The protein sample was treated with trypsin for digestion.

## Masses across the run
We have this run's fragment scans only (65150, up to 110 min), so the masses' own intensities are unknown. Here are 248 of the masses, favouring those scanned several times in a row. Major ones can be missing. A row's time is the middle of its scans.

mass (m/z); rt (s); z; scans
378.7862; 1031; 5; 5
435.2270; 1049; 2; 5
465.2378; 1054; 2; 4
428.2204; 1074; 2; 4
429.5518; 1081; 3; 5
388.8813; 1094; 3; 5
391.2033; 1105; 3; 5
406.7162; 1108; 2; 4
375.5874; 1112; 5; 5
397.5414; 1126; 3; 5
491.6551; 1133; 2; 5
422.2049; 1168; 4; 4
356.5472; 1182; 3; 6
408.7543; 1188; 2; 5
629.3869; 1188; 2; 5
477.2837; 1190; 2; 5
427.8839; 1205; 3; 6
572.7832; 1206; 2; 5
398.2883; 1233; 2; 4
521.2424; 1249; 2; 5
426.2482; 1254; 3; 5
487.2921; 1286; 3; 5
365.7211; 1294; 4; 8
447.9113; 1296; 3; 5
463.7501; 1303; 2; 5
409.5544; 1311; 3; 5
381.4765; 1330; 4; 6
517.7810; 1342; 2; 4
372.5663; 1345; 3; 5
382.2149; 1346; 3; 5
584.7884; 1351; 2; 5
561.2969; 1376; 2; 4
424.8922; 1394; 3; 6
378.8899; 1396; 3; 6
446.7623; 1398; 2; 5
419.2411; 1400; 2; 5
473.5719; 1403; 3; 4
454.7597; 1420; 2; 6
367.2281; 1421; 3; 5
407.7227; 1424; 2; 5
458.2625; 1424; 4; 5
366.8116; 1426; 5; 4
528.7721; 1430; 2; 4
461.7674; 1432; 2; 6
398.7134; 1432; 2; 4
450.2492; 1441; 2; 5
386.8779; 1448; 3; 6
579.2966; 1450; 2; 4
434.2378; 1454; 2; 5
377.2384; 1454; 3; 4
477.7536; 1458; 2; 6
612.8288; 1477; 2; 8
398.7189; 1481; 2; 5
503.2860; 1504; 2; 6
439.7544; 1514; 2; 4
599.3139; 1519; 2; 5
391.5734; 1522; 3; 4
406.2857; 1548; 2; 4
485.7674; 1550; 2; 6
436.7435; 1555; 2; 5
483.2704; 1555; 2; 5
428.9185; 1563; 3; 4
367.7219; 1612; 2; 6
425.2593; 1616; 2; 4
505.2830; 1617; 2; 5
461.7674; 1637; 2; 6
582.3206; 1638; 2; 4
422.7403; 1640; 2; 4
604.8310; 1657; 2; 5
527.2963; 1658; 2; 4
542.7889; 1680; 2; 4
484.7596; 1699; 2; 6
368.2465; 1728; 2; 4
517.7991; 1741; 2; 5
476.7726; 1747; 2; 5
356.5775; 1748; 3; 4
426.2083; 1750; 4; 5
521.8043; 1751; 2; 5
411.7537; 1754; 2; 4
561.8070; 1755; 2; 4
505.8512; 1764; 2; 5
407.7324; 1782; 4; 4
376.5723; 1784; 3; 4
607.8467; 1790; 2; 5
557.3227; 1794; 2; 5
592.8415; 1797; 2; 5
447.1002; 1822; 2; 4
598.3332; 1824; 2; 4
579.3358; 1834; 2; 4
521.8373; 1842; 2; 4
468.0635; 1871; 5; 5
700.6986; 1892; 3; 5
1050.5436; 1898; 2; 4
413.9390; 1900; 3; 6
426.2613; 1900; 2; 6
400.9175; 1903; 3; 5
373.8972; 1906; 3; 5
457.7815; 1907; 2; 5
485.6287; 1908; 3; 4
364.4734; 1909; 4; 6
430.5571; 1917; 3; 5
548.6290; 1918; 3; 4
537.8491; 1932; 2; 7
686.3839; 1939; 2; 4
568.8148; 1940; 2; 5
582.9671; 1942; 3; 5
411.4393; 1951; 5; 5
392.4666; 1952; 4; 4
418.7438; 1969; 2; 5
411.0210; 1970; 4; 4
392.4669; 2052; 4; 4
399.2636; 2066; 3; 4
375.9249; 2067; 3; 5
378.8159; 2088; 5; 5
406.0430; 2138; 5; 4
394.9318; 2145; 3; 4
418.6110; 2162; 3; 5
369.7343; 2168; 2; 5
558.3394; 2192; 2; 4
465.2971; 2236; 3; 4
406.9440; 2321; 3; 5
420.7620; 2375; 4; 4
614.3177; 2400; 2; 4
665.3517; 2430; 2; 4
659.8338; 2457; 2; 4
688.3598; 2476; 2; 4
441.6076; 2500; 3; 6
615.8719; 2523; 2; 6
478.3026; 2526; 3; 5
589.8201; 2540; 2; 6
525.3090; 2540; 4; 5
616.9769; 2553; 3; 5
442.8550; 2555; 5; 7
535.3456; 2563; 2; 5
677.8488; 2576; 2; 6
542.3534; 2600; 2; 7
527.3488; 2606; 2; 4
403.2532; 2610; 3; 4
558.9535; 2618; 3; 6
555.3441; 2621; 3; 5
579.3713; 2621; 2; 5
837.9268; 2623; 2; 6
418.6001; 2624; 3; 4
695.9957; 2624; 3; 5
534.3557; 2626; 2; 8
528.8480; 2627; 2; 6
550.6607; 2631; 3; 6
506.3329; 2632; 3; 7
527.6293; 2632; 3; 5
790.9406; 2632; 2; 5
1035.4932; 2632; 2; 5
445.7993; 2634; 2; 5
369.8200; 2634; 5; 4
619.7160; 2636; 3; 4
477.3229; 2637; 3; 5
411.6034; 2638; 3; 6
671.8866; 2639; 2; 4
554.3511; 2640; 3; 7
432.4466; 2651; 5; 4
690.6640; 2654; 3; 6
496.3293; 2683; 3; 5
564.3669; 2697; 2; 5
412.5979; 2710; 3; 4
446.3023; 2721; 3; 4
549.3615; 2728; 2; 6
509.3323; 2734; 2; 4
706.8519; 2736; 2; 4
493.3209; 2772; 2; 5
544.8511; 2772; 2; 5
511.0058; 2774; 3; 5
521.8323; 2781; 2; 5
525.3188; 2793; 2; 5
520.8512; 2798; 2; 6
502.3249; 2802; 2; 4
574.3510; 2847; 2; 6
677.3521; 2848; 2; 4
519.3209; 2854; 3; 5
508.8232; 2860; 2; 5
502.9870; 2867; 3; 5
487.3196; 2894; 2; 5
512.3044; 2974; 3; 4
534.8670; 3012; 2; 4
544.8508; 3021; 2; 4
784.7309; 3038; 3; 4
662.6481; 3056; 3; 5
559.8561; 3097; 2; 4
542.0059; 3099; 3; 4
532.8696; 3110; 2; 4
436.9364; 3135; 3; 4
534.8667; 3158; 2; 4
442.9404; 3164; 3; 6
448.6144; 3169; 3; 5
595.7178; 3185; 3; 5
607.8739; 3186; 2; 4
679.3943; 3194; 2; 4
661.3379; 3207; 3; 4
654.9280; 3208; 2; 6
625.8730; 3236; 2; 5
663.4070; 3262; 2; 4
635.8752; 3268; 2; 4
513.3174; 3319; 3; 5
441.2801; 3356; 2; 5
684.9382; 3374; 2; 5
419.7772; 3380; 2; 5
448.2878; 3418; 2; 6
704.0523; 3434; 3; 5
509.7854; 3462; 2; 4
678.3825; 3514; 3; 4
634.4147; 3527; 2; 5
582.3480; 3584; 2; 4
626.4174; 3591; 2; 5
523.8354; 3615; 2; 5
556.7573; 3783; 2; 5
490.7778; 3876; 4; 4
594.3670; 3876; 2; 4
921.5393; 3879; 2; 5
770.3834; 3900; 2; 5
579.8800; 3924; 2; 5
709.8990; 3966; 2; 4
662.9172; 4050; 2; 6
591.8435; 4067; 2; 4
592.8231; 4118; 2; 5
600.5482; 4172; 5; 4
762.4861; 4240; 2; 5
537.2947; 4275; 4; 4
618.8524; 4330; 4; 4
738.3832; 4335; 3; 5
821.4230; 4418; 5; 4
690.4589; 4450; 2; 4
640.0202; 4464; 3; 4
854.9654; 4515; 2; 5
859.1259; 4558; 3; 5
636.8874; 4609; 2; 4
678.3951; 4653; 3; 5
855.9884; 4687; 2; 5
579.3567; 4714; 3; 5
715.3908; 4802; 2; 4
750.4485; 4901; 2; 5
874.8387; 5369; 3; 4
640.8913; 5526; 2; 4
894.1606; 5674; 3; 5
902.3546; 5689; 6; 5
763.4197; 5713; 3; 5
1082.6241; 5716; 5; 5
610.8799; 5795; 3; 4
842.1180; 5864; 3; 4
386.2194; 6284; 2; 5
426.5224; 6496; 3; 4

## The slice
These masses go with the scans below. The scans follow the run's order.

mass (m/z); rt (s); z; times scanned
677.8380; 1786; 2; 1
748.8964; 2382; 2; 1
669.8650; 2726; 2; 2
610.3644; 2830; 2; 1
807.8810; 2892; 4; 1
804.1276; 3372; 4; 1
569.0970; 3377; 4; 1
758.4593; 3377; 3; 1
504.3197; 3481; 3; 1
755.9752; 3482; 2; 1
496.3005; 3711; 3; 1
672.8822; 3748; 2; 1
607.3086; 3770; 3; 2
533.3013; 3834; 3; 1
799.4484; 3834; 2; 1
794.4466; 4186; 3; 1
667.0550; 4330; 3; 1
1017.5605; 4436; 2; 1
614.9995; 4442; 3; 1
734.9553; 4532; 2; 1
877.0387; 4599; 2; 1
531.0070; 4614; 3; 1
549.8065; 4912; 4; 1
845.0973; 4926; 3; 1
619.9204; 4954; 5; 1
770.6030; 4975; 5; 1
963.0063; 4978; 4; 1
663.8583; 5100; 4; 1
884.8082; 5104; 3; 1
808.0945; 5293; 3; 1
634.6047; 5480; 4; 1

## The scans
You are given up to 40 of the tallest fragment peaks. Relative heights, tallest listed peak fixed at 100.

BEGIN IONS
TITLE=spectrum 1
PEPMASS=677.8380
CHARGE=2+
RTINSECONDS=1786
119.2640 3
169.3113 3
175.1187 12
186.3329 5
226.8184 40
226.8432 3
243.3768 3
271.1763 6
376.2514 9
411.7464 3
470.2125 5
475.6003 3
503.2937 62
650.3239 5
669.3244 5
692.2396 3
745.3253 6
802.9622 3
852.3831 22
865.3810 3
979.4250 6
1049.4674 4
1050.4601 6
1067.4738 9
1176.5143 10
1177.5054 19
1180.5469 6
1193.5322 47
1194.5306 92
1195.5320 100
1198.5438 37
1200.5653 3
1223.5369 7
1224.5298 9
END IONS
Annotation:
175.1187	y1
503.2937	y4
865.3810	y7
979.4250	y8
376.2514	b1
650.3239	b3
852.3831	b5
1067.4738	b7
1180.5469	b8
271.1763	y2-NH3
1049.4674	b7-H2O
669.3244	precursor-NH3²⁺
Potential peptides:
1. (+304.21)-ANC(+57.02)SDSQLR (firm, 99%)

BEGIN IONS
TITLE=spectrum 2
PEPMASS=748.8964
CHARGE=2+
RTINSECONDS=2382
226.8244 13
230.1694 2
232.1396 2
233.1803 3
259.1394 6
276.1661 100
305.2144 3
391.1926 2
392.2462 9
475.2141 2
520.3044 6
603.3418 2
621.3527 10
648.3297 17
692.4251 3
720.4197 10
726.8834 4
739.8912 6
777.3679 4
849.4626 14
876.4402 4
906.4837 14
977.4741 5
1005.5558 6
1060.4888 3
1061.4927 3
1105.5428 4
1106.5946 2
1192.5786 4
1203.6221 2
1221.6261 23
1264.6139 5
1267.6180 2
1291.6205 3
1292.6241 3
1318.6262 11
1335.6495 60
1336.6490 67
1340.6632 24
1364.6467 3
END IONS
Annotation:
276.1661	y2
391.1926	y3
648.3297	y6
777.3679	y7
876.4402	y8
1105.5428	y10
392.2462	b1
520.3044	b2
621.3527	b3
720.4197	b4
849.4626	b5
906.4837	b6
1005.5558	b7
1106.5946	b8
1221.6261	b9
259.1394	y2-NH3
475.2141	y4-NH3
603.3418	b3-H2O
1203.6221	b9-H2O
692.4251	a4
739.8912	precursor-H2O²⁺
305.2144	tag ion
Potential peptides:
1. (+304.21)-SQTVEGVTDTR (firm, 99%)

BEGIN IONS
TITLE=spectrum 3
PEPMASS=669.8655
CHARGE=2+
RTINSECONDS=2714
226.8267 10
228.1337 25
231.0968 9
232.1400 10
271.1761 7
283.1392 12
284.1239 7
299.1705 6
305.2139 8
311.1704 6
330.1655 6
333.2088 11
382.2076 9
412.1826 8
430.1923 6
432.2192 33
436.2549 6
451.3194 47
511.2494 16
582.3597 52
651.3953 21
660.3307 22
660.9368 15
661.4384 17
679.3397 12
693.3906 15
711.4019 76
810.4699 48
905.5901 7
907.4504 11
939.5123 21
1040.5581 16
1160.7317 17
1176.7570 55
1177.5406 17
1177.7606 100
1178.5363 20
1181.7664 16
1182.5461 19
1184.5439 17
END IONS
Annotation:
451.3194	y1
582.3597	y2
711.4019	y3
810.4699	y4
939.5123	y5
1040.5581	y6
228.1337	b3
299.1705	b4
693.3906	y3-H2O
382.2076	b5-H2O
511.2494	b6-H2O
271.1761	a4
330.1655	int. TEV
305.2139	tag ion
Potential peptides:
1. VGAATEVEMK(+304.21) (firm, 99%)

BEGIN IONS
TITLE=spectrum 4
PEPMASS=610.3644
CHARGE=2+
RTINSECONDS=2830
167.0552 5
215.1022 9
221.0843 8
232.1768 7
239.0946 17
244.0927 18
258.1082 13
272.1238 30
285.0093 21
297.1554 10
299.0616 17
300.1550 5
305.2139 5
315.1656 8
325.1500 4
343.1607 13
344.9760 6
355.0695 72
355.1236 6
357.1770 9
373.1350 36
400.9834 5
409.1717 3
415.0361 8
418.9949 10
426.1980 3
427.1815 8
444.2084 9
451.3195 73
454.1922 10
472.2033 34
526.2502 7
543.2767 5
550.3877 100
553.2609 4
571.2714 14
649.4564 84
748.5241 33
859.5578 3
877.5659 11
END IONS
Annotation:
451.3195	y1
550.3877	y2
649.4564	y3
748.5241	y4
877.5659	y5
215.1022	b2
272.1238	b3
343.1607	b4
472.2033	b5
571.2714	b6
859.5578	y5-H2O
325.1500	b4-H2O
454.1922	b5-H2O
553.2609	b6-H2O
315.1656	a4
444.2084	a5
543.2767	a6
244.0927	int. DGA
258.1082	int. GAE
300.1550	int. AEV
357.1770	int. GAEV
373.1350	int. DGAE
305.2139	tag ion
Potential peptides:
1. VDGAEVVVK(+304.21) (firm, 99%)

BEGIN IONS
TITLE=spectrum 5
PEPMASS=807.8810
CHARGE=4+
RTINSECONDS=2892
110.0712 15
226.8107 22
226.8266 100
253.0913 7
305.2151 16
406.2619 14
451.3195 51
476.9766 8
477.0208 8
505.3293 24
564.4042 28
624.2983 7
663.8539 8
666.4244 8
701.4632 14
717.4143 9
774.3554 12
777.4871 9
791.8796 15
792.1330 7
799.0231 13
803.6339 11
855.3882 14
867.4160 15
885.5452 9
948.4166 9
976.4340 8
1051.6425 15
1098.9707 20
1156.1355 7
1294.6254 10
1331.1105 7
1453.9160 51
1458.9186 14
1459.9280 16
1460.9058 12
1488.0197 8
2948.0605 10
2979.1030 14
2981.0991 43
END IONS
Annotation:
451.3195	y1
564.4042	y2
701.4632	y3
885.5452	y5
406.2619	b1
505.3293	b2
717.4143	b4
1294.6254	b9
855.3882	b12²⁺
948.4166	b14²⁺
1098.9707	b17²⁺
791.8796	precursor-CH4SO⁴⁺
803.6339	precursor-NH3⁴⁺
110.0712	immonium H
305.2151	tag ion
792.1330	precursor-CH4SO⁴⁺+i
Potential peptides:
1. (+304.21)-TVPDNGNYEHDYEGADDM(+15.99)PSHIK(+304.21) (firm, 99%)

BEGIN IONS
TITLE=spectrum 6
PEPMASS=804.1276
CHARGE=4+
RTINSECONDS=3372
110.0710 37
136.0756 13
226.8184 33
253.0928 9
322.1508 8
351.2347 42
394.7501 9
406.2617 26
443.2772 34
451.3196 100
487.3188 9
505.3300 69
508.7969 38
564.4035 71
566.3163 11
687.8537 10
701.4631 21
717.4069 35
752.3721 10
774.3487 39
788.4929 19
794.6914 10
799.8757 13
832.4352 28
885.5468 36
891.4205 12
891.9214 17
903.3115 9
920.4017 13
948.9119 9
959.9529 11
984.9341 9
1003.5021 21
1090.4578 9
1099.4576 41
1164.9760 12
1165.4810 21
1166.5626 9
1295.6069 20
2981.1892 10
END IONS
Relative to scan 5, this peptide measures about 15.01 Da lighter. Shared peaks include scan 5's b1, b2, b4, y1, y2, y3 and y5.
Annotation:
451.3196	y1
564.4035	y2
701.4631	y3
351.2347	y3²⁺
788.4929	y4
394.7501	y4²⁺
885.5468	y5
443.2772	y5²⁺
508.7969	y6²⁺
566.3163	y7²⁺
687.8537	y10²⁺
752.3721	y11²⁺
891.4205	y13²⁺
959.9529	y14²⁺
794.6914	y18³⁺
406.2617	b1
505.3300	b2
717.4069	b4
832.4352	b5
1003.5021	b7
1166.5626	b8
1295.6069	b9
774.3487	b11²⁺
920.4017	b13²⁺
948.9119	b14²⁺
1099.4576	b17²⁺
1164.9760	b18²⁺
487.3188	b2-H2O
1090.4578	b17-H2O²⁺
799.8757	precursor-NH3⁴⁺
253.0928	int. HD
322.1508	int. PSH
110.0710	immonium H
136.0756	immonium Y
891.9214	y13²⁺+i
1165.4810	b18²⁺+i
Potential peptides:
1. (+304.21)-TVPDN(+0.98)GNYEHDYEGADDMPSHIK(+304.21) (firm, 99%)

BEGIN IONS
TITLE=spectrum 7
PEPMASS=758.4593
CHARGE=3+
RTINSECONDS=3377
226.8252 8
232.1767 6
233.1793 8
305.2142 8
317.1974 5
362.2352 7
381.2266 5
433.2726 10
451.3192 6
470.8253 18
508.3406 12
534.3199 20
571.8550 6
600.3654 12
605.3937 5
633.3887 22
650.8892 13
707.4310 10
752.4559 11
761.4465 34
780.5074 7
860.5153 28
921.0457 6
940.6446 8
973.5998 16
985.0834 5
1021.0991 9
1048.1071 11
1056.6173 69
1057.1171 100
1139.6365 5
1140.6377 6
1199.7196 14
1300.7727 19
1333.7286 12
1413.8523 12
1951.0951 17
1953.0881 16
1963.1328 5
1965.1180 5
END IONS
Annotation:
451.3192	y1
508.3406	y2
940.6446	y3
470.8253	y3²⁺
571.8550	y5²⁺
1199.7196	y6
600.3654	y6²⁺
1300.7727	y7
650.8892	y7²⁺
1413.8523	y8
707.4310	y8²⁺
921.0457	y12²⁺
362.2352	b1
433.2726	b2
534.3199	b3
633.3887	b4
761.4465	b5
860.5153	b6
973.5998	b7
1333.7286	b11
605.3937	a4
752.4559	precursor-H2O³⁺
305.2142	tag ion
Potential peptides:
1. (+304.21)-GATVQVITGSDK(+304.21)GK(+304.21) (firm, 99%)

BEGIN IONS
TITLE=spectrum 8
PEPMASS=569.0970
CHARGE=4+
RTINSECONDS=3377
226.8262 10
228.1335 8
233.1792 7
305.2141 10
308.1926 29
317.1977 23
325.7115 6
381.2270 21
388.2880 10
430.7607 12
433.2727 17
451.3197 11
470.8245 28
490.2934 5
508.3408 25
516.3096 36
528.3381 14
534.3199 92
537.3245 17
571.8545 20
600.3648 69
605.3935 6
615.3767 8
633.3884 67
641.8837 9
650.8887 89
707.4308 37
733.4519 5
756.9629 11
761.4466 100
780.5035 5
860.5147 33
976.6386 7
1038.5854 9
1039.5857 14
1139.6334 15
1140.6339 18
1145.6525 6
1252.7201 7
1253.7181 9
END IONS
The same neutral mass as scan 7, at another charge and at about the same time. Shared peaks include scan 7's b6, y1, y2, y3²⁺, y5²⁺, y6²⁺, y7²⁺ and y8²⁺.
Annotation:
451.3197	y1
508.3408	y2
470.8245	y3²⁺
528.3381	y4²⁺
571.8545	y5²⁺
600.3648	y6²⁺
650.8887	y7²⁺
707.4308	y8²⁺
756.9629	y9²⁺
433.2727	b2
534.3199	b3
633.3884	b4
761.4466	b5
860.5147	b6
641.8837	y7-H2O²⁺
516.3096	b3-H2O
615.3767	b4-H2O
605.3935	a4
733.4519	a5
228.1335	int. VQ
305.2141	tag ion
Potential peptides:
1. (+304.21)-GATVQVITGSDK(+304.21)GK(+304.21) (firm, 99%)

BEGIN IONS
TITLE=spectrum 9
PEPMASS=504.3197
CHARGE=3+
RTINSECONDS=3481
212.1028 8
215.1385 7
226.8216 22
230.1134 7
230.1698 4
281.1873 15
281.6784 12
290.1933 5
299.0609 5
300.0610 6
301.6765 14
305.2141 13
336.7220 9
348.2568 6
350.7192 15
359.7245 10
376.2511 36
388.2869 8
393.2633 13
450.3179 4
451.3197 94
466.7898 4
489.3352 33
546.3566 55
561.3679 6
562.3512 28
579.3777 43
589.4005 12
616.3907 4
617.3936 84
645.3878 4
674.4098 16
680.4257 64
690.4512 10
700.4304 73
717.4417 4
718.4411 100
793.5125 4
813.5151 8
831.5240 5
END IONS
Annotation:
451.3197	y1
579.3777	y2
290.1933	y2²⁺
680.4257	y3
793.5125	y4
376.2511	b1
489.3352	b2
546.3566	b3
617.3936	b4
718.4411	b5
831.5240	b6
561.3679	y2-H2O
562.3512	y2-NH3
281.6784	y2-NH3²⁺
700.4304	b5-H2O
813.5151	b6-H2O
348.2568	a1
589.4005	a4
690.4512	a5
212.1028	int. TQ-H2O
215.1385	int. TI
230.1134	int. TQ
305.2141	tag ion
Potential peptides:
1. (+304.21)-ALGATITQK(+304.21) (firm, 99%)

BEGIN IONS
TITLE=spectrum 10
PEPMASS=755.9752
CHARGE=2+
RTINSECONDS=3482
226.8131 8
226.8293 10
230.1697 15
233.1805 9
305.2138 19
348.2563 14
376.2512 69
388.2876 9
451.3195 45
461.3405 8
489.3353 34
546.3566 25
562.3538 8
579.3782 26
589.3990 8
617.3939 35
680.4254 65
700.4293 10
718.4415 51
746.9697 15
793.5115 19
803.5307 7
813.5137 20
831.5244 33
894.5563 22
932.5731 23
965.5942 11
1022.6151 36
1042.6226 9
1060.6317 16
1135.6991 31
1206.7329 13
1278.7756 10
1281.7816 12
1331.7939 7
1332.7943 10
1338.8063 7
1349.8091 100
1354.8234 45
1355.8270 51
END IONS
Same neutral mass as scan 9, in a different charge state and at about the same time. Recurring here: that scan's b3, b4, b5, b6, y1, y2, y3 and y4.
Annotation:
451.3195	y1
579.3782	y2
680.4254	y3
793.5115	y4
894.5563	y5
965.5942	y6
1022.6151	y7
1135.6991	y8
376.2512	b1
489.3353	b2
546.3566	b3
617.3939	b4
718.4415	b5
831.5244	b6
932.5731	b7
1060.6317	b8
562.3538	y2-NH3
700.4293	b5-H2O
813.5137	b6-H2O
1042.6226	b8-H2O
348.2563	a1
461.3405	a2
589.3990	a4
803.5307	a6
746.9697	precursor-H2O²⁺
305.2138	tag ion
Potential peptides:
1. (+304.21)-ALGATITQK(+304.21) (firm, 99%)

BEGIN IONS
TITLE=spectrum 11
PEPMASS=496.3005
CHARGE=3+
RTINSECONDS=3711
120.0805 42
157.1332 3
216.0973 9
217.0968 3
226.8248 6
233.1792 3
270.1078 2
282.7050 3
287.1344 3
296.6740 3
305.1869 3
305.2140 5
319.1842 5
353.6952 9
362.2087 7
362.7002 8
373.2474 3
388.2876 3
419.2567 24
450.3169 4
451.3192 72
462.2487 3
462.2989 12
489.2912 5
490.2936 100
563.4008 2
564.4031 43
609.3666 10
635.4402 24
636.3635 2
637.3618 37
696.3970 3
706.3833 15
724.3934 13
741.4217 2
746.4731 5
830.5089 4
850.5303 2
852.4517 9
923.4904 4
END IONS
Annotation:
451.3192	y1
564.4031	y2
282.7050	y2²⁺
635.4402	y3
850.5303	y5
419.2567	b1
490.2936	b2
637.3618	b3
724.3934	b4
852.4517	b5
923.4904	b6
746.4731	y4-NH3
706.3833	b4-H2O
462.2989	a2
609.3666	a3
696.3970	a4
216.0973	int. SQ
287.1344	int. SQA
120.0805	immonium F
305.2140	tag ion
Potential peptides:
1. (+304.21)-NAFSQALK(+304.21) (firm, 99%)

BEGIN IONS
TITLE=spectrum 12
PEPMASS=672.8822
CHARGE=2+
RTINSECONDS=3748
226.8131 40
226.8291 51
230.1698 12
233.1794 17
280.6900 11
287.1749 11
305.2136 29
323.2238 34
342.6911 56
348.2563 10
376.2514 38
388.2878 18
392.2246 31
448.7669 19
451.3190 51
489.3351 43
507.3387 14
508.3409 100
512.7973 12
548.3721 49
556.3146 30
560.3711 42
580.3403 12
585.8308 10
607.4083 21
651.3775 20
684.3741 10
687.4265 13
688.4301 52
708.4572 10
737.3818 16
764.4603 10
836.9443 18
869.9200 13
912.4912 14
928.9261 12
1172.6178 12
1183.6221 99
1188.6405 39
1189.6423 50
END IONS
Annotation:
912.4912	y8
580.3403	b2
651.3775	b3
764.4603	b4
305.2136	tag ion
Potential peptides:
1. (+304.21)-QFALAATYR (good, 90%)

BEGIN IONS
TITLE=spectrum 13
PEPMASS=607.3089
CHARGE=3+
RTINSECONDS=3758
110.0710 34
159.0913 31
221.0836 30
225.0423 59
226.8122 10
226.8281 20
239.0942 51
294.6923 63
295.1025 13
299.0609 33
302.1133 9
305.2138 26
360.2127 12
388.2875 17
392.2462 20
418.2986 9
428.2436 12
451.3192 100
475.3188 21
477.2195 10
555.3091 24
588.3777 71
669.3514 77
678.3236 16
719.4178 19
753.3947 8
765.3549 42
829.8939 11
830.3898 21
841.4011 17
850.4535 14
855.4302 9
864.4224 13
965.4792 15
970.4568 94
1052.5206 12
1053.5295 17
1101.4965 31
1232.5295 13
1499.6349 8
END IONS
Annotation:
451.3192	y1
588.3777	y2
294.6923	y2²⁺
719.4178	y3
360.2127	y3²⁺
850.4535	y4
965.4792	y5
392.2462	b1
555.3091	b2
669.3514	b3
855.4302	b4
970.4568	b5
1101.4965	b6
1232.5295	b7
302.1133	int. WD
110.0710	immonium H
159.0913	immonium W
305.2138	tag ion
Potential peptides:
1. (+304.21)-SYNWDMMHK(+304.21) (firm, 99%)

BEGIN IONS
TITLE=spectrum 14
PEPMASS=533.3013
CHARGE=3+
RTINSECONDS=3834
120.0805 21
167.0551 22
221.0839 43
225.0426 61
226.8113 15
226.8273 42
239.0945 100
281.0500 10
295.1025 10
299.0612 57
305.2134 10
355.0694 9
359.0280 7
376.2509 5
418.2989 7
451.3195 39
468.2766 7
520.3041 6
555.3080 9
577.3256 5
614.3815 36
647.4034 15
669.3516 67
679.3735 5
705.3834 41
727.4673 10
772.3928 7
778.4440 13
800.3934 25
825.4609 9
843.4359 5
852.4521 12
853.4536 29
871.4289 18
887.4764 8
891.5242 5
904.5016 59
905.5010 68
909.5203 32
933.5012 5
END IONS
Annotation:
451.3195	y1
614.3815	y2
727.4673	y3
468.2766	b1
555.3080	b2
669.3516	b3
800.3934	b4
871.4289	b5
772.3928	a4
843.4359	a5
305.2134	tag ion
Potential peptides:
1. (+304.21)-YSNMALYK(+304.21) (firm, 99%)

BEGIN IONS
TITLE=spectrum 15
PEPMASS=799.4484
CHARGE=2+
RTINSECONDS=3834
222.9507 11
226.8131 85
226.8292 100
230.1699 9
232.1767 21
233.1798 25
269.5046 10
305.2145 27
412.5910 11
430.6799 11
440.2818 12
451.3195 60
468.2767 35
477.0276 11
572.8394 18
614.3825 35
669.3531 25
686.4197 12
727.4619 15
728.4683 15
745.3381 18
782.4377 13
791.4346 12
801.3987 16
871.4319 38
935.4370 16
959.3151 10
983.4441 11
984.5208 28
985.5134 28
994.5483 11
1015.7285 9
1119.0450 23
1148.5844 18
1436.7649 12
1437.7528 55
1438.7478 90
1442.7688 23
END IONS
Same neutral mass as scan 14, at another charge and at about the same time. Recurring here: that scan's b1, b3, b5, y1, y2 and y3.
Annotation:
451.3195	y1
614.3825	y2
727.4619	y3
468.2767	b1
669.3531	b3
871.4319	b5
984.5208	b6
440.2818	a1
305.2145	tag ion
Potential peptides:
1. (+304.21)-YSNMALYK(+304.21) (good, 95%)

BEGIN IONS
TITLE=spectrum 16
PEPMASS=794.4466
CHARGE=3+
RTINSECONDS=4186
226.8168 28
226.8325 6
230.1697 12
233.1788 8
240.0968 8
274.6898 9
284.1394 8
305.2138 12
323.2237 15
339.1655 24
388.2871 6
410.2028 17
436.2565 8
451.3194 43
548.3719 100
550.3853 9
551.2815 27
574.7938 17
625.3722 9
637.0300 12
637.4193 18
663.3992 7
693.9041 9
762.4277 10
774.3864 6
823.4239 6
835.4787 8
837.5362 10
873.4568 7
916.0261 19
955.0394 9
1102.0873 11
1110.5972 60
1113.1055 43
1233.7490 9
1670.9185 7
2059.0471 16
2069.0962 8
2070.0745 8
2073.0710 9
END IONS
Annotation:
451.3194	y1
550.3853	y2
637.4193	y3
837.5362	y5
1233.7490	y8
916.0261	y14²⁺
436.2565	b1
551.2815	b2
574.7938	b8²⁺
823.4239	b12²⁺
305.2138	tag ion
Potential peptides:
1. (+304.21)-MDQQGAGRPWITVSVK(+304.21) (firm, 99%)

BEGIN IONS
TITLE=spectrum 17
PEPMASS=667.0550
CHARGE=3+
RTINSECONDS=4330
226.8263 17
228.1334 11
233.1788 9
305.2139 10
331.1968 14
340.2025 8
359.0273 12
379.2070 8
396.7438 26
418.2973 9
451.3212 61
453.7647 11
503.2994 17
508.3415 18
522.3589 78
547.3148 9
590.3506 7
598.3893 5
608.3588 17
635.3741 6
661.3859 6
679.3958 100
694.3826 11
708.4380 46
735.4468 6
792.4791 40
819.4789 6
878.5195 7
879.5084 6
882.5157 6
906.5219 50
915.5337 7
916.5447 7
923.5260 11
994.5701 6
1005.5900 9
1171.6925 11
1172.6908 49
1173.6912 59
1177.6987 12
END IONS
Annotation:
451.3212	y1
522.3589	y2
708.4380	y3
923.5260	y5
994.5701	y6
547.3148	y7²⁺
608.3588	b3
679.3958	b4
792.4791	b5
906.5219	b6
1005.5900	b7
590.3506	b3-H2O
661.3859	precursor-NH3³⁺
228.1334	int. IN
305.2139	tag ion
Potential peptides:
1. (+304.21)-TTTAINVASQWAK(+304.21) (firm, 99%)

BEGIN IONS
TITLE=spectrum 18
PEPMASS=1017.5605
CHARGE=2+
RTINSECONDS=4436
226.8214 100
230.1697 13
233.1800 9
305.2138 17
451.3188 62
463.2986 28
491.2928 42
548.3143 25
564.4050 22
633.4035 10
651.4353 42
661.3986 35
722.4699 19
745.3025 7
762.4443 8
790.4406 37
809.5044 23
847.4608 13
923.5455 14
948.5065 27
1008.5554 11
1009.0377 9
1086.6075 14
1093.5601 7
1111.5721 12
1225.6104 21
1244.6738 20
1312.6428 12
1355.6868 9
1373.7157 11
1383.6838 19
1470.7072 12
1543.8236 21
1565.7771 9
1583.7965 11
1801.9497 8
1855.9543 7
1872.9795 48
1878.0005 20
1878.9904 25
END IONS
Annotation:
451.3188	y1
564.4050	y2
651.4353	y3
722.4699	y4
809.5044	y5
923.5455	y6
1086.6075	y7
1244.6738	y9
1373.7157	y10
1543.8236	y12
491.2928	b1
548.3143	b2
661.3986	b3
790.4406	b4
847.4608	b5
948.5065	b6
1111.5721	b7
1225.6104	b8
1312.6428	b9
1383.6838	b10
1470.7072	b11
1583.7965	b12
1093.5601	b7-H2O
1565.7771	b12-H2O
463.2986	a1
633.4035	a3
762.4443	a4
1355.6868	a10
1008.5554	precursor-H2O²⁺
1009.0377	precursor-NH3²⁺
305.2138	tag ion
Potential peptides:
1. (+304.21)-WGLEGTYNSASLK(+304.21) (firm, 99%)

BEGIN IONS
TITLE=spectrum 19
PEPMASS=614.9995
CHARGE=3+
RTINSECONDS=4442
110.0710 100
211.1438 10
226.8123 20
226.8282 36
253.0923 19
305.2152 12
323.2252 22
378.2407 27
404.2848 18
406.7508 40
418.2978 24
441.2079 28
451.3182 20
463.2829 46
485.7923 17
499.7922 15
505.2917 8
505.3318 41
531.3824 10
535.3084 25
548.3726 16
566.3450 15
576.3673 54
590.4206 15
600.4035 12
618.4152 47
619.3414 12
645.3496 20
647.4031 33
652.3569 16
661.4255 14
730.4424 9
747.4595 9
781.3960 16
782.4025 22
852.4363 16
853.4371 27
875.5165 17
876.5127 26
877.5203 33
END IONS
Annotation:
441.2079	y4
404.2848	b1
505.3318	b2
618.4152	b3
378.2407	b4²⁺
406.7508	b5²⁺
499.7922	b6²⁺
535.3084	b7²⁺
645.3496	b9²⁺
600.4035	b3-H2O
590.4206	a3
253.0923	int. HD
110.0710	immonium H
305.2152	tag ion
Potential peptides:
1. (+304.21)-VTIHGWAYGIHDGL (firm, 99%)

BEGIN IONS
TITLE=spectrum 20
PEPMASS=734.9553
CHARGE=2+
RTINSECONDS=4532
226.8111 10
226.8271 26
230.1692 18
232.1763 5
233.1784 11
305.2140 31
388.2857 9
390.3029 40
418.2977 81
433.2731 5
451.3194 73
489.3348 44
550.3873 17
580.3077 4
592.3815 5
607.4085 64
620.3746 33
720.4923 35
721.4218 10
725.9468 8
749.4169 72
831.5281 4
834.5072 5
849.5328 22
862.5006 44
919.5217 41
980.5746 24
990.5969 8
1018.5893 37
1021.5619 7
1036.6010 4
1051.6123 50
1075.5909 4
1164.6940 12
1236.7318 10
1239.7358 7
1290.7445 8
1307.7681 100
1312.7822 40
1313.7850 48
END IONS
Annotation:
451.3194	y1
550.3873	y2
607.4085	y3
720.4923	y4
849.5328	y5
980.5746	y6
1051.6123	y7
418.2977	b1
489.3348	b2
620.3746	b3
749.4169	b4
862.5006	b5
919.5217	b6
1018.5893	b7
831.5281	y5-H2O
390.3029	a1
592.3815	a3
721.4218	a4
834.5072	a5
990.5969	a7
725.9468	precursor-H2O²⁺
305.2140	tag ion
Potential peptides:
1. (+304.21)-IAMELGVK(+304.21) (firm, 99%)

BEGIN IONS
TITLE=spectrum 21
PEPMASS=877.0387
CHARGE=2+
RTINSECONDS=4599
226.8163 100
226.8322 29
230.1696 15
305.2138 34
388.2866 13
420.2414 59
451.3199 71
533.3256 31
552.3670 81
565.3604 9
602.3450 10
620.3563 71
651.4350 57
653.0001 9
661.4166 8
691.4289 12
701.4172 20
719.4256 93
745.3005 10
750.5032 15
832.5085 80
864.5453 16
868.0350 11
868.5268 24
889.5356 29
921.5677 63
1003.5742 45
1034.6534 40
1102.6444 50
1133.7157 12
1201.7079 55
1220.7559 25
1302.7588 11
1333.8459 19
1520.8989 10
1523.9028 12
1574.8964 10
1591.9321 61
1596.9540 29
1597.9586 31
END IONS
Annotation:
451.3199	y1
552.3670	y2
651.4350	y3
750.5032	y4
864.5453	y5
921.5677	y6
1034.6534	y7
1133.7157	y8
1220.7559	y9
1333.8459	y10
420.2414	b1
533.3256	b2
620.3563	b3
719.4256	b4
832.5085	b5
889.5356	b6
1003.5742	b7
1102.6444	b8
1201.7079	b9
1302.7588	b10
602.3450	b3-H2O
701.4172	b4-H2O
691.4289	a4
868.0350	precursor-H2O²⁺
868.5268	precursor-NH3²⁺
305.2138	tag ion
Potential peptides:
1. (+304.21)-DLSVIGNVVTK(+304.21) (firm, 99%)

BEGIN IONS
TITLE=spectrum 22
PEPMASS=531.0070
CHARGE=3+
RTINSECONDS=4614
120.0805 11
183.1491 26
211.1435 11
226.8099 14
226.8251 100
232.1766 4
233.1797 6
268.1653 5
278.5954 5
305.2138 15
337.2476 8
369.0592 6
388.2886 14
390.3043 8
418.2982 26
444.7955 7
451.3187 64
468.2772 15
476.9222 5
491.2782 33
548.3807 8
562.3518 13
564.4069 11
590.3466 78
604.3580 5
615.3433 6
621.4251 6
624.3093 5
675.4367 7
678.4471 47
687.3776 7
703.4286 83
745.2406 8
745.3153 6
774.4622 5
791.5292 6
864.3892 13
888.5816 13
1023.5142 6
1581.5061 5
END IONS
Annotation:
451.3187	y1
564.4069	y2
621.4251	y3
678.4471	y4
791.5292	y5
888.5816	y6
444.7955	y6²⁺
491.2782	b2
590.3466	b3
703.4286	b4
562.3518	a3
675.4367	a4
183.1491	int. LP-CO
211.1435	int. LP
268.1653	int. PIG
305.2138	tag ion
Potential peptides:
1. (+304.21)-GQ(+0.98)VLPIGGLK(+304.21) (firm, 98%)

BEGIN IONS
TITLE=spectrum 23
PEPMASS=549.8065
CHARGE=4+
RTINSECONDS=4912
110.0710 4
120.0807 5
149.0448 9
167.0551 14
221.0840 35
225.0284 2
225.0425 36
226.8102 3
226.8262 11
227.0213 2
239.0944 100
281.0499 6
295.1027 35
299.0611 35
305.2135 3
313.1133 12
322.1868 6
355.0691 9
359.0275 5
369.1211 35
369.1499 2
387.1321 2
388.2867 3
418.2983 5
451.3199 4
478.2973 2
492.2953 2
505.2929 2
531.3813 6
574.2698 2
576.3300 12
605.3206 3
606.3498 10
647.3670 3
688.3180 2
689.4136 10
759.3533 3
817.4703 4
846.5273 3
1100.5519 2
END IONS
Annotation:
322.1868	y2
574.2698	y4
688.3180	y5
759.3533	y6
1100.5519	y9
418.2983	b1
531.3813	b2
846.5273	b5
492.2953	b6²⁺
606.3498	b8²⁺
110.0710	immonium H
120.0807	immonium F
305.2135	tag ion
Potential peptides:
1. (+304.21)-LIISDHLDLLANHDFR (good, 90%)

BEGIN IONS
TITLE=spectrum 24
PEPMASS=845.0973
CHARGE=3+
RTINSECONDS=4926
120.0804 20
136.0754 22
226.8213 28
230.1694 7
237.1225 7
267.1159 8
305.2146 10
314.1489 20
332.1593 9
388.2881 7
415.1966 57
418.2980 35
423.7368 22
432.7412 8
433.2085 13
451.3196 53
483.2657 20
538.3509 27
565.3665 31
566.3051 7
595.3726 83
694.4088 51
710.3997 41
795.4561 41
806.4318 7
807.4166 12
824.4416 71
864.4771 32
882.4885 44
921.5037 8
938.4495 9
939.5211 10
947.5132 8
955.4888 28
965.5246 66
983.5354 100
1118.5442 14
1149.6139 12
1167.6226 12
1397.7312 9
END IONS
Annotation:
451.3196	y1
538.3509	y2
595.3726	y3
710.3997	y4
824.4416	y5
955.4888	y6
1118.5442	y7
418.2980	b1
565.3665	b2
694.4088	b3
795.4561	b4
882.4885	b5
983.5354	b6
1167.6226	b8
806.4318	y5-H2O
807.4166	y5-NH3
938.4495	y6-NH3
864.4771	b5-H2O
965.5246	b6-H2O
1149.6139	b8-H2O
1397.7312	b10-H2O
314.1489	int. PSF-H2O
332.1593	int. PSF
433.2085	int. TPSF
120.0804	immonium F
136.0754	immonium Y
305.2146	tag ion
Potential peptides:
1. (+304.21)-LFETSTPSFTYMNDGSK(+304.21) (firm, 99%)

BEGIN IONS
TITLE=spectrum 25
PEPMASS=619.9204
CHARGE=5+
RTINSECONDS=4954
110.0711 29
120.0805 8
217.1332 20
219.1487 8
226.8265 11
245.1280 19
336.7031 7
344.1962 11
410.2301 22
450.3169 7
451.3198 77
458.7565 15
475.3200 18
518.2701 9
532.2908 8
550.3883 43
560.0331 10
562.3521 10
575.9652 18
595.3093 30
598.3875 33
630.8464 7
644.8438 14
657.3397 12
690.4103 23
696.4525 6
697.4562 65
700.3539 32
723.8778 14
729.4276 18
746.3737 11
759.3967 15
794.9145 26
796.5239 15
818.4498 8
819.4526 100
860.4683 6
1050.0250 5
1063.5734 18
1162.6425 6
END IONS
Annotation:
451.3198	y1
598.3875	y2
729.4276	y3
860.4683	y4
518.2701	b7²⁺
595.3093	b9²⁺
644.8438	b10²⁺
723.8778	b12²⁺
759.3967	b13²⁺
794.9145	b14²⁺
575.9652	b15³⁺
657.3397	b17³⁺
1050.0250	b18²⁺
700.3539	b18³⁺
110.0711	immonium H
120.0805	immonium F
Potential peptides:
1. (+304.21)-VGSRDESPGVTGAAHMLEHMMFK(+304.21) (firm, 99%)
Likely co-fragmented peptide: (+304.21)-GISQEPFVFVK(+304.21), 3+, precursor 620.37. Ions: b2 475.3200, y2 550.3883, b3 562.3521, b4 690.4103, y3 697.4562, y4 796.5239, b5 819.4526, b7 1063.5734, b8 1162.6425

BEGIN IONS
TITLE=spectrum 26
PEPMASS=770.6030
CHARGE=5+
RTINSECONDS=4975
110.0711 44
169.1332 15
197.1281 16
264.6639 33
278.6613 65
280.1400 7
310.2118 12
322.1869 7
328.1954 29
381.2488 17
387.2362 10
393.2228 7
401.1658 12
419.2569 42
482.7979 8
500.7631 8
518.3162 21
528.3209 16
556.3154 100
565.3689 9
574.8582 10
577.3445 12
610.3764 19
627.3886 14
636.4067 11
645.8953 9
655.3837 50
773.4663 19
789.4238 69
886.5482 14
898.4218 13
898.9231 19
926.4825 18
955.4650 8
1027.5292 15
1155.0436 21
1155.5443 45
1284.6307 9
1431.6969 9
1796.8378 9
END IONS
Annotation:
322.1869	y2
789.4238	y6
926.4825	y7
1027.5292	y8
1284.6307	y10
1431.6969	y11
898.4218	y15²⁺
1155.0436	y20²⁺
419.2569	b1
556.3154	b2
278.6613	b2²⁺
655.3837	b3
328.1954	b3²⁺
482.7979	b6²⁺
518.3162	b7²⁺
574.8582	b8²⁺
610.3764	b9²⁺
645.8953	b10²⁺
528.3209	a2
627.3886	a3
169.1332	int. VP-CO
197.1281	int. VP
280.1400	int. AAH
310.2118	int. PVL
381.2488	int. PVLA
393.2228	int. IAAH
401.1658	int. PSSE
565.3689	int. PVLAIA
110.0711	immonium H
898.9231	y15²⁺+i
1155.5443	y20²⁺+i
Potential peptides:
1. (+304.21)-NHVPVLAIAAHIPSSEIGSGYFQETHPQELFR (firm, 99%)

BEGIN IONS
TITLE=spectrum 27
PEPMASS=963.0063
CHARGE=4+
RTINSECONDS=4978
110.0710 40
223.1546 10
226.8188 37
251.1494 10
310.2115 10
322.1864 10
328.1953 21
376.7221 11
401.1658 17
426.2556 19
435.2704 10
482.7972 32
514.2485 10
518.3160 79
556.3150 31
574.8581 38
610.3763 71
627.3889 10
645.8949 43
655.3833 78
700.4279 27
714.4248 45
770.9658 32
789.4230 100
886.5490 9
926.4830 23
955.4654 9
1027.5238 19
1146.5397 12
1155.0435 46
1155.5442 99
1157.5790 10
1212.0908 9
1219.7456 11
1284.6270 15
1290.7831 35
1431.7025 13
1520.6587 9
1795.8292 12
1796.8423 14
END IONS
The same neutral mass as scan 26, in a different charge state and at about the same time. Shared peaks include that scan's b10²⁺, y2, y6, y7, y8, y10, y11 and y20²⁺.
Annotation:
322.1864	y2
435.2704	y3
789.4230	y6
926.4830	y7
1027.5238	y8
1284.6270	y10
1431.7025	y11
1795.8292	y15
1155.0435	y20²⁺
556.3150	b2
655.3833	b3
328.1953	b3²⁺
376.7221	b4²⁺
426.2556	b5²⁺
482.7972	b6²⁺
518.3160	b7²⁺
574.8581	b8²⁺
1219.7456	b9
610.3763	b9²⁺
1290.7831	b10
645.8949	b10²⁺
714.4248	b11²⁺
770.9658	b12²⁺
1146.5397	y20-NH3²⁺
627.3889	a3
223.1546	int. HI-CO
251.1494	int. HI
310.2115	int. PVL
401.1658	int. PSSE
514.2485	int. PSSEI
110.0710	immonium H
1155.5442	y20²⁺+i
1796.8423	y15+i
Potential peptides:
1. (+304.21)-NHVPVLAIAAHIPSSEIGSGYFQETHPQELFR (firm, 99%)

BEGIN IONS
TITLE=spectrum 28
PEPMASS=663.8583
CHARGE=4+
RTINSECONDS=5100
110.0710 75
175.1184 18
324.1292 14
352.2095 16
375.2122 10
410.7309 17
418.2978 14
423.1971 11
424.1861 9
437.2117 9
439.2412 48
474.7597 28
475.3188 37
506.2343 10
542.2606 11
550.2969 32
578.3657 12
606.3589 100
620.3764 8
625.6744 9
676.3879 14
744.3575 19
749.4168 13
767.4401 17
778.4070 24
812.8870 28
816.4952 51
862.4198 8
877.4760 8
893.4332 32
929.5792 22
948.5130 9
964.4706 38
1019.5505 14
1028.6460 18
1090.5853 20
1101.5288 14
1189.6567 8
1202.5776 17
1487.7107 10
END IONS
Annotation:
175.1184	y1
437.2117	y3
550.2969	y4
778.4070	y6
893.4332	y7
964.4706	y8
1101.5288	y9
1202.5776	y10
1487.7107	y13
744.3575	y13²⁺
812.8870	y14²⁺
542.2606	y14³⁺
862.4198	y15²⁺
418.2978	b1
475.3188	b2
606.3589	b3
816.4952	b5
929.5792	b6
1028.6460	b7
676.3879	b10²⁺
625.6744	b15³⁺
767.4401	b12-H2O²⁺
578.3657	a3
324.1292	int. HGE
423.1971	int. VHGE
110.0710	immonium H
Potential peptides:
1. (+304.21)-IGMPLLVHGEVTHADIDIFDR (fair, 65%)
2. (+304.21)-LGMPLLVHGEVTHADIDIFDR (speculative, 35%)
The sequence fits with Ile and with Leu.

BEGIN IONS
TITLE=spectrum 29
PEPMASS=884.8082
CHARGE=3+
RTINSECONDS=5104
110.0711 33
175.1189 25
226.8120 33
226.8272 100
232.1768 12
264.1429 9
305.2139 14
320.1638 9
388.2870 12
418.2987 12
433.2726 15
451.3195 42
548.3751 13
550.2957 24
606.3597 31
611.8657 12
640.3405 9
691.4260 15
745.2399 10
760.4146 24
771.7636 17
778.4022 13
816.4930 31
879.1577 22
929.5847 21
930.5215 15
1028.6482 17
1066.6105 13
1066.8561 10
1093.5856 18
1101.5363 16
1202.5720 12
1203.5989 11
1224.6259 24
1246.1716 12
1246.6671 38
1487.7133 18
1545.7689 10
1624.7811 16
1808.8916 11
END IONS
Annotation:
175.1189	y1
550.2957	y4
778.4022	y6
1101.5363	y9
1202.5720	y10
1487.7133	y13
1624.7811	y14
418.2987	b1
606.3597	b3
816.4930	b5
929.5847	b6
1028.6482	b7
611.8657	b9²⁺
110.0711	immonium H
305.2139	tag ion
Potential peptides:
1. (+304.21)-IGMPLLVHGEVTHADIDIFDR (fair, 65%)
2. (+304.21)-LGMPLLVHGEVTHADIDIFDR (speculative, 35%)
The sequence fits with Ile and with Leu.
Likely co-fragmented peptide: (+304.21)-QTPEIGYMPGHLTWYFGEELK(+304.21)K(+304.21), 4+, precursor 884.98. Ions: y1 451.3195, b4 760.4146, b6 930.5215, b7 1093.5856, b8 1224.6259

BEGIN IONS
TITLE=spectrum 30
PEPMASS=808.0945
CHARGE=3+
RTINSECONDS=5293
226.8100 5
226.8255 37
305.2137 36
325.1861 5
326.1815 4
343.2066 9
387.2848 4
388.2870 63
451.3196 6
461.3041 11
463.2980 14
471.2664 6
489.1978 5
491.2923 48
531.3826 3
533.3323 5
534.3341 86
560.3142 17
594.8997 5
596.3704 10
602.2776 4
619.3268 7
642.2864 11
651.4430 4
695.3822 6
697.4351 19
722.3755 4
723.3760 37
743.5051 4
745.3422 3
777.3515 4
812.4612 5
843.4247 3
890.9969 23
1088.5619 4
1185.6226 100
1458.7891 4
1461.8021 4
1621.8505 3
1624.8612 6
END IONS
Annotation: -
Potential peptides: no peptide assigned

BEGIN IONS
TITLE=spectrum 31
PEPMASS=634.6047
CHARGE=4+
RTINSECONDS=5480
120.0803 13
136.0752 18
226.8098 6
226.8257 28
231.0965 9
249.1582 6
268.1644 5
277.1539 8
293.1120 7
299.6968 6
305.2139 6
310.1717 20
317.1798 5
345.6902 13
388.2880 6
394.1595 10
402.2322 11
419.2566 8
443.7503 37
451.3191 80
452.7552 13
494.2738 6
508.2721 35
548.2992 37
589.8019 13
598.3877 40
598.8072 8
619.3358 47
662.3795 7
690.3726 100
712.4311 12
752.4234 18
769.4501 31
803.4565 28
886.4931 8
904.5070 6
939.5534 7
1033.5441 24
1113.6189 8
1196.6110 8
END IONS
Annotation:
451.3191	y1
598.3877	y2
299.6968	y2²⁺
712.4311	y3
769.4501	y4
939.5534	y6
1113.6189	y8
419.2566	b1
548.2992	b2
619.3358	b3
690.3726	b4
803.4565	b5
904.5070	b6
1033.5441	b7
1196.6110	b8
752.4234	y4-NH3
886.4931	b6-H2O
662.3795	a4
231.0965	int. TE
249.1582	int. YL-CO
277.1539	int. YL
293.1120	int. EY
394.1595	int. TEY
120.0803	immonium F
136.0752	immonium Y
305.2139	tag ion
Potential peptides:
1. (+304.21)-NEAALTEYLLSSGLGNFK(+304.21) (firm, 99%)

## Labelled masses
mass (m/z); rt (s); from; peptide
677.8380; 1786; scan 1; (+304.21)-ANC(+57.02)SDSQLR
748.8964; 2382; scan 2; (+304.21)-SQTVEGVTDTR
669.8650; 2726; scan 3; VGAATEVEMK(+304.21)
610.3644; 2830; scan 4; VDGAEVVVK(+304.21)
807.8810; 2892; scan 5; (+304.21)-TVPDNGNYEHDYEGADDM(+15.99)PSHIK(+304.21)
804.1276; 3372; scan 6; (+304.21)-TVPDN(+0.98)GNYEHDYEGADDMPSHIK(+304.21)
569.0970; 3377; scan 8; (+304.21)-GATVQVITGSDK(+304.21)GK(+304.21)
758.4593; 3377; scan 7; (+304.21)-GATVQVITGSDK(+304.21)GK(+304.21)
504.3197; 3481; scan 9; (+304.21)-ALGATITQK(+304.21)
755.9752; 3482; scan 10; (+304.21)-ALGATITQK(+304.21)
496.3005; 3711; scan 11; (+304.21)-NAFSQALK(+304.21)
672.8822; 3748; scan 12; (+304.21)-QFALAATYR
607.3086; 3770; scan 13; (+304.21)-SYNWDMMHK(+304.21)
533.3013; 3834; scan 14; (+304.21)-YSNMALYK(+304.21)
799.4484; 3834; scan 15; (+304.21)-YSNMALYK(+304.21)
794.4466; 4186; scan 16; (+304.21)-MDQQGAGRPWITVSVK(+304.21)
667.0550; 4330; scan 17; (+304.21)-TTTAINVASQWAK(+304.21)
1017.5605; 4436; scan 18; (+304.21)-WGLEGTYNSASLK(+304.21)
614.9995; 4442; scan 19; (+304.21)-VTIHGWAYGIHDGL
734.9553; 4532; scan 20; (+304.21)-IAMELGVK(+304.21)
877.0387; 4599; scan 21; (+304.21)-DLSVIGNVVTK(+304.21)
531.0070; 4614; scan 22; (+304.21)-GQ(+0.98)VLPIGGLK(+304.21)
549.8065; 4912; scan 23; (+304.21)-LIISDHLDLLANHDFR
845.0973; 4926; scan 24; (+304.21)-LFETSTPSFTYMNDGSK(+304.21)
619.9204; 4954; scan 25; (+304.21)-VGSRDESPGVTGAAHMLEHMMFK(+304.21)
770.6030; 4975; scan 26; (+304.21)-NHVPVLAIAAHIPSSEIGSGYFQETHPQELFR
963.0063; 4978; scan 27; (+304.21)-NHVPVLAIAAHIPSSEIGSGYFQETHPQELFR
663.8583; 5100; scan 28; (+304.21)-IGMPLLVHGEVTHADIDIFDR (I or L uncertain)
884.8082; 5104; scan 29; (+304.21)-IGMPLLVHGEVTHADIDIFDR (I or L uncertain)
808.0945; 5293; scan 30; no label
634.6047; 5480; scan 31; (+304.21)-NEAALTEYLLSSGLGNFK(+304.21)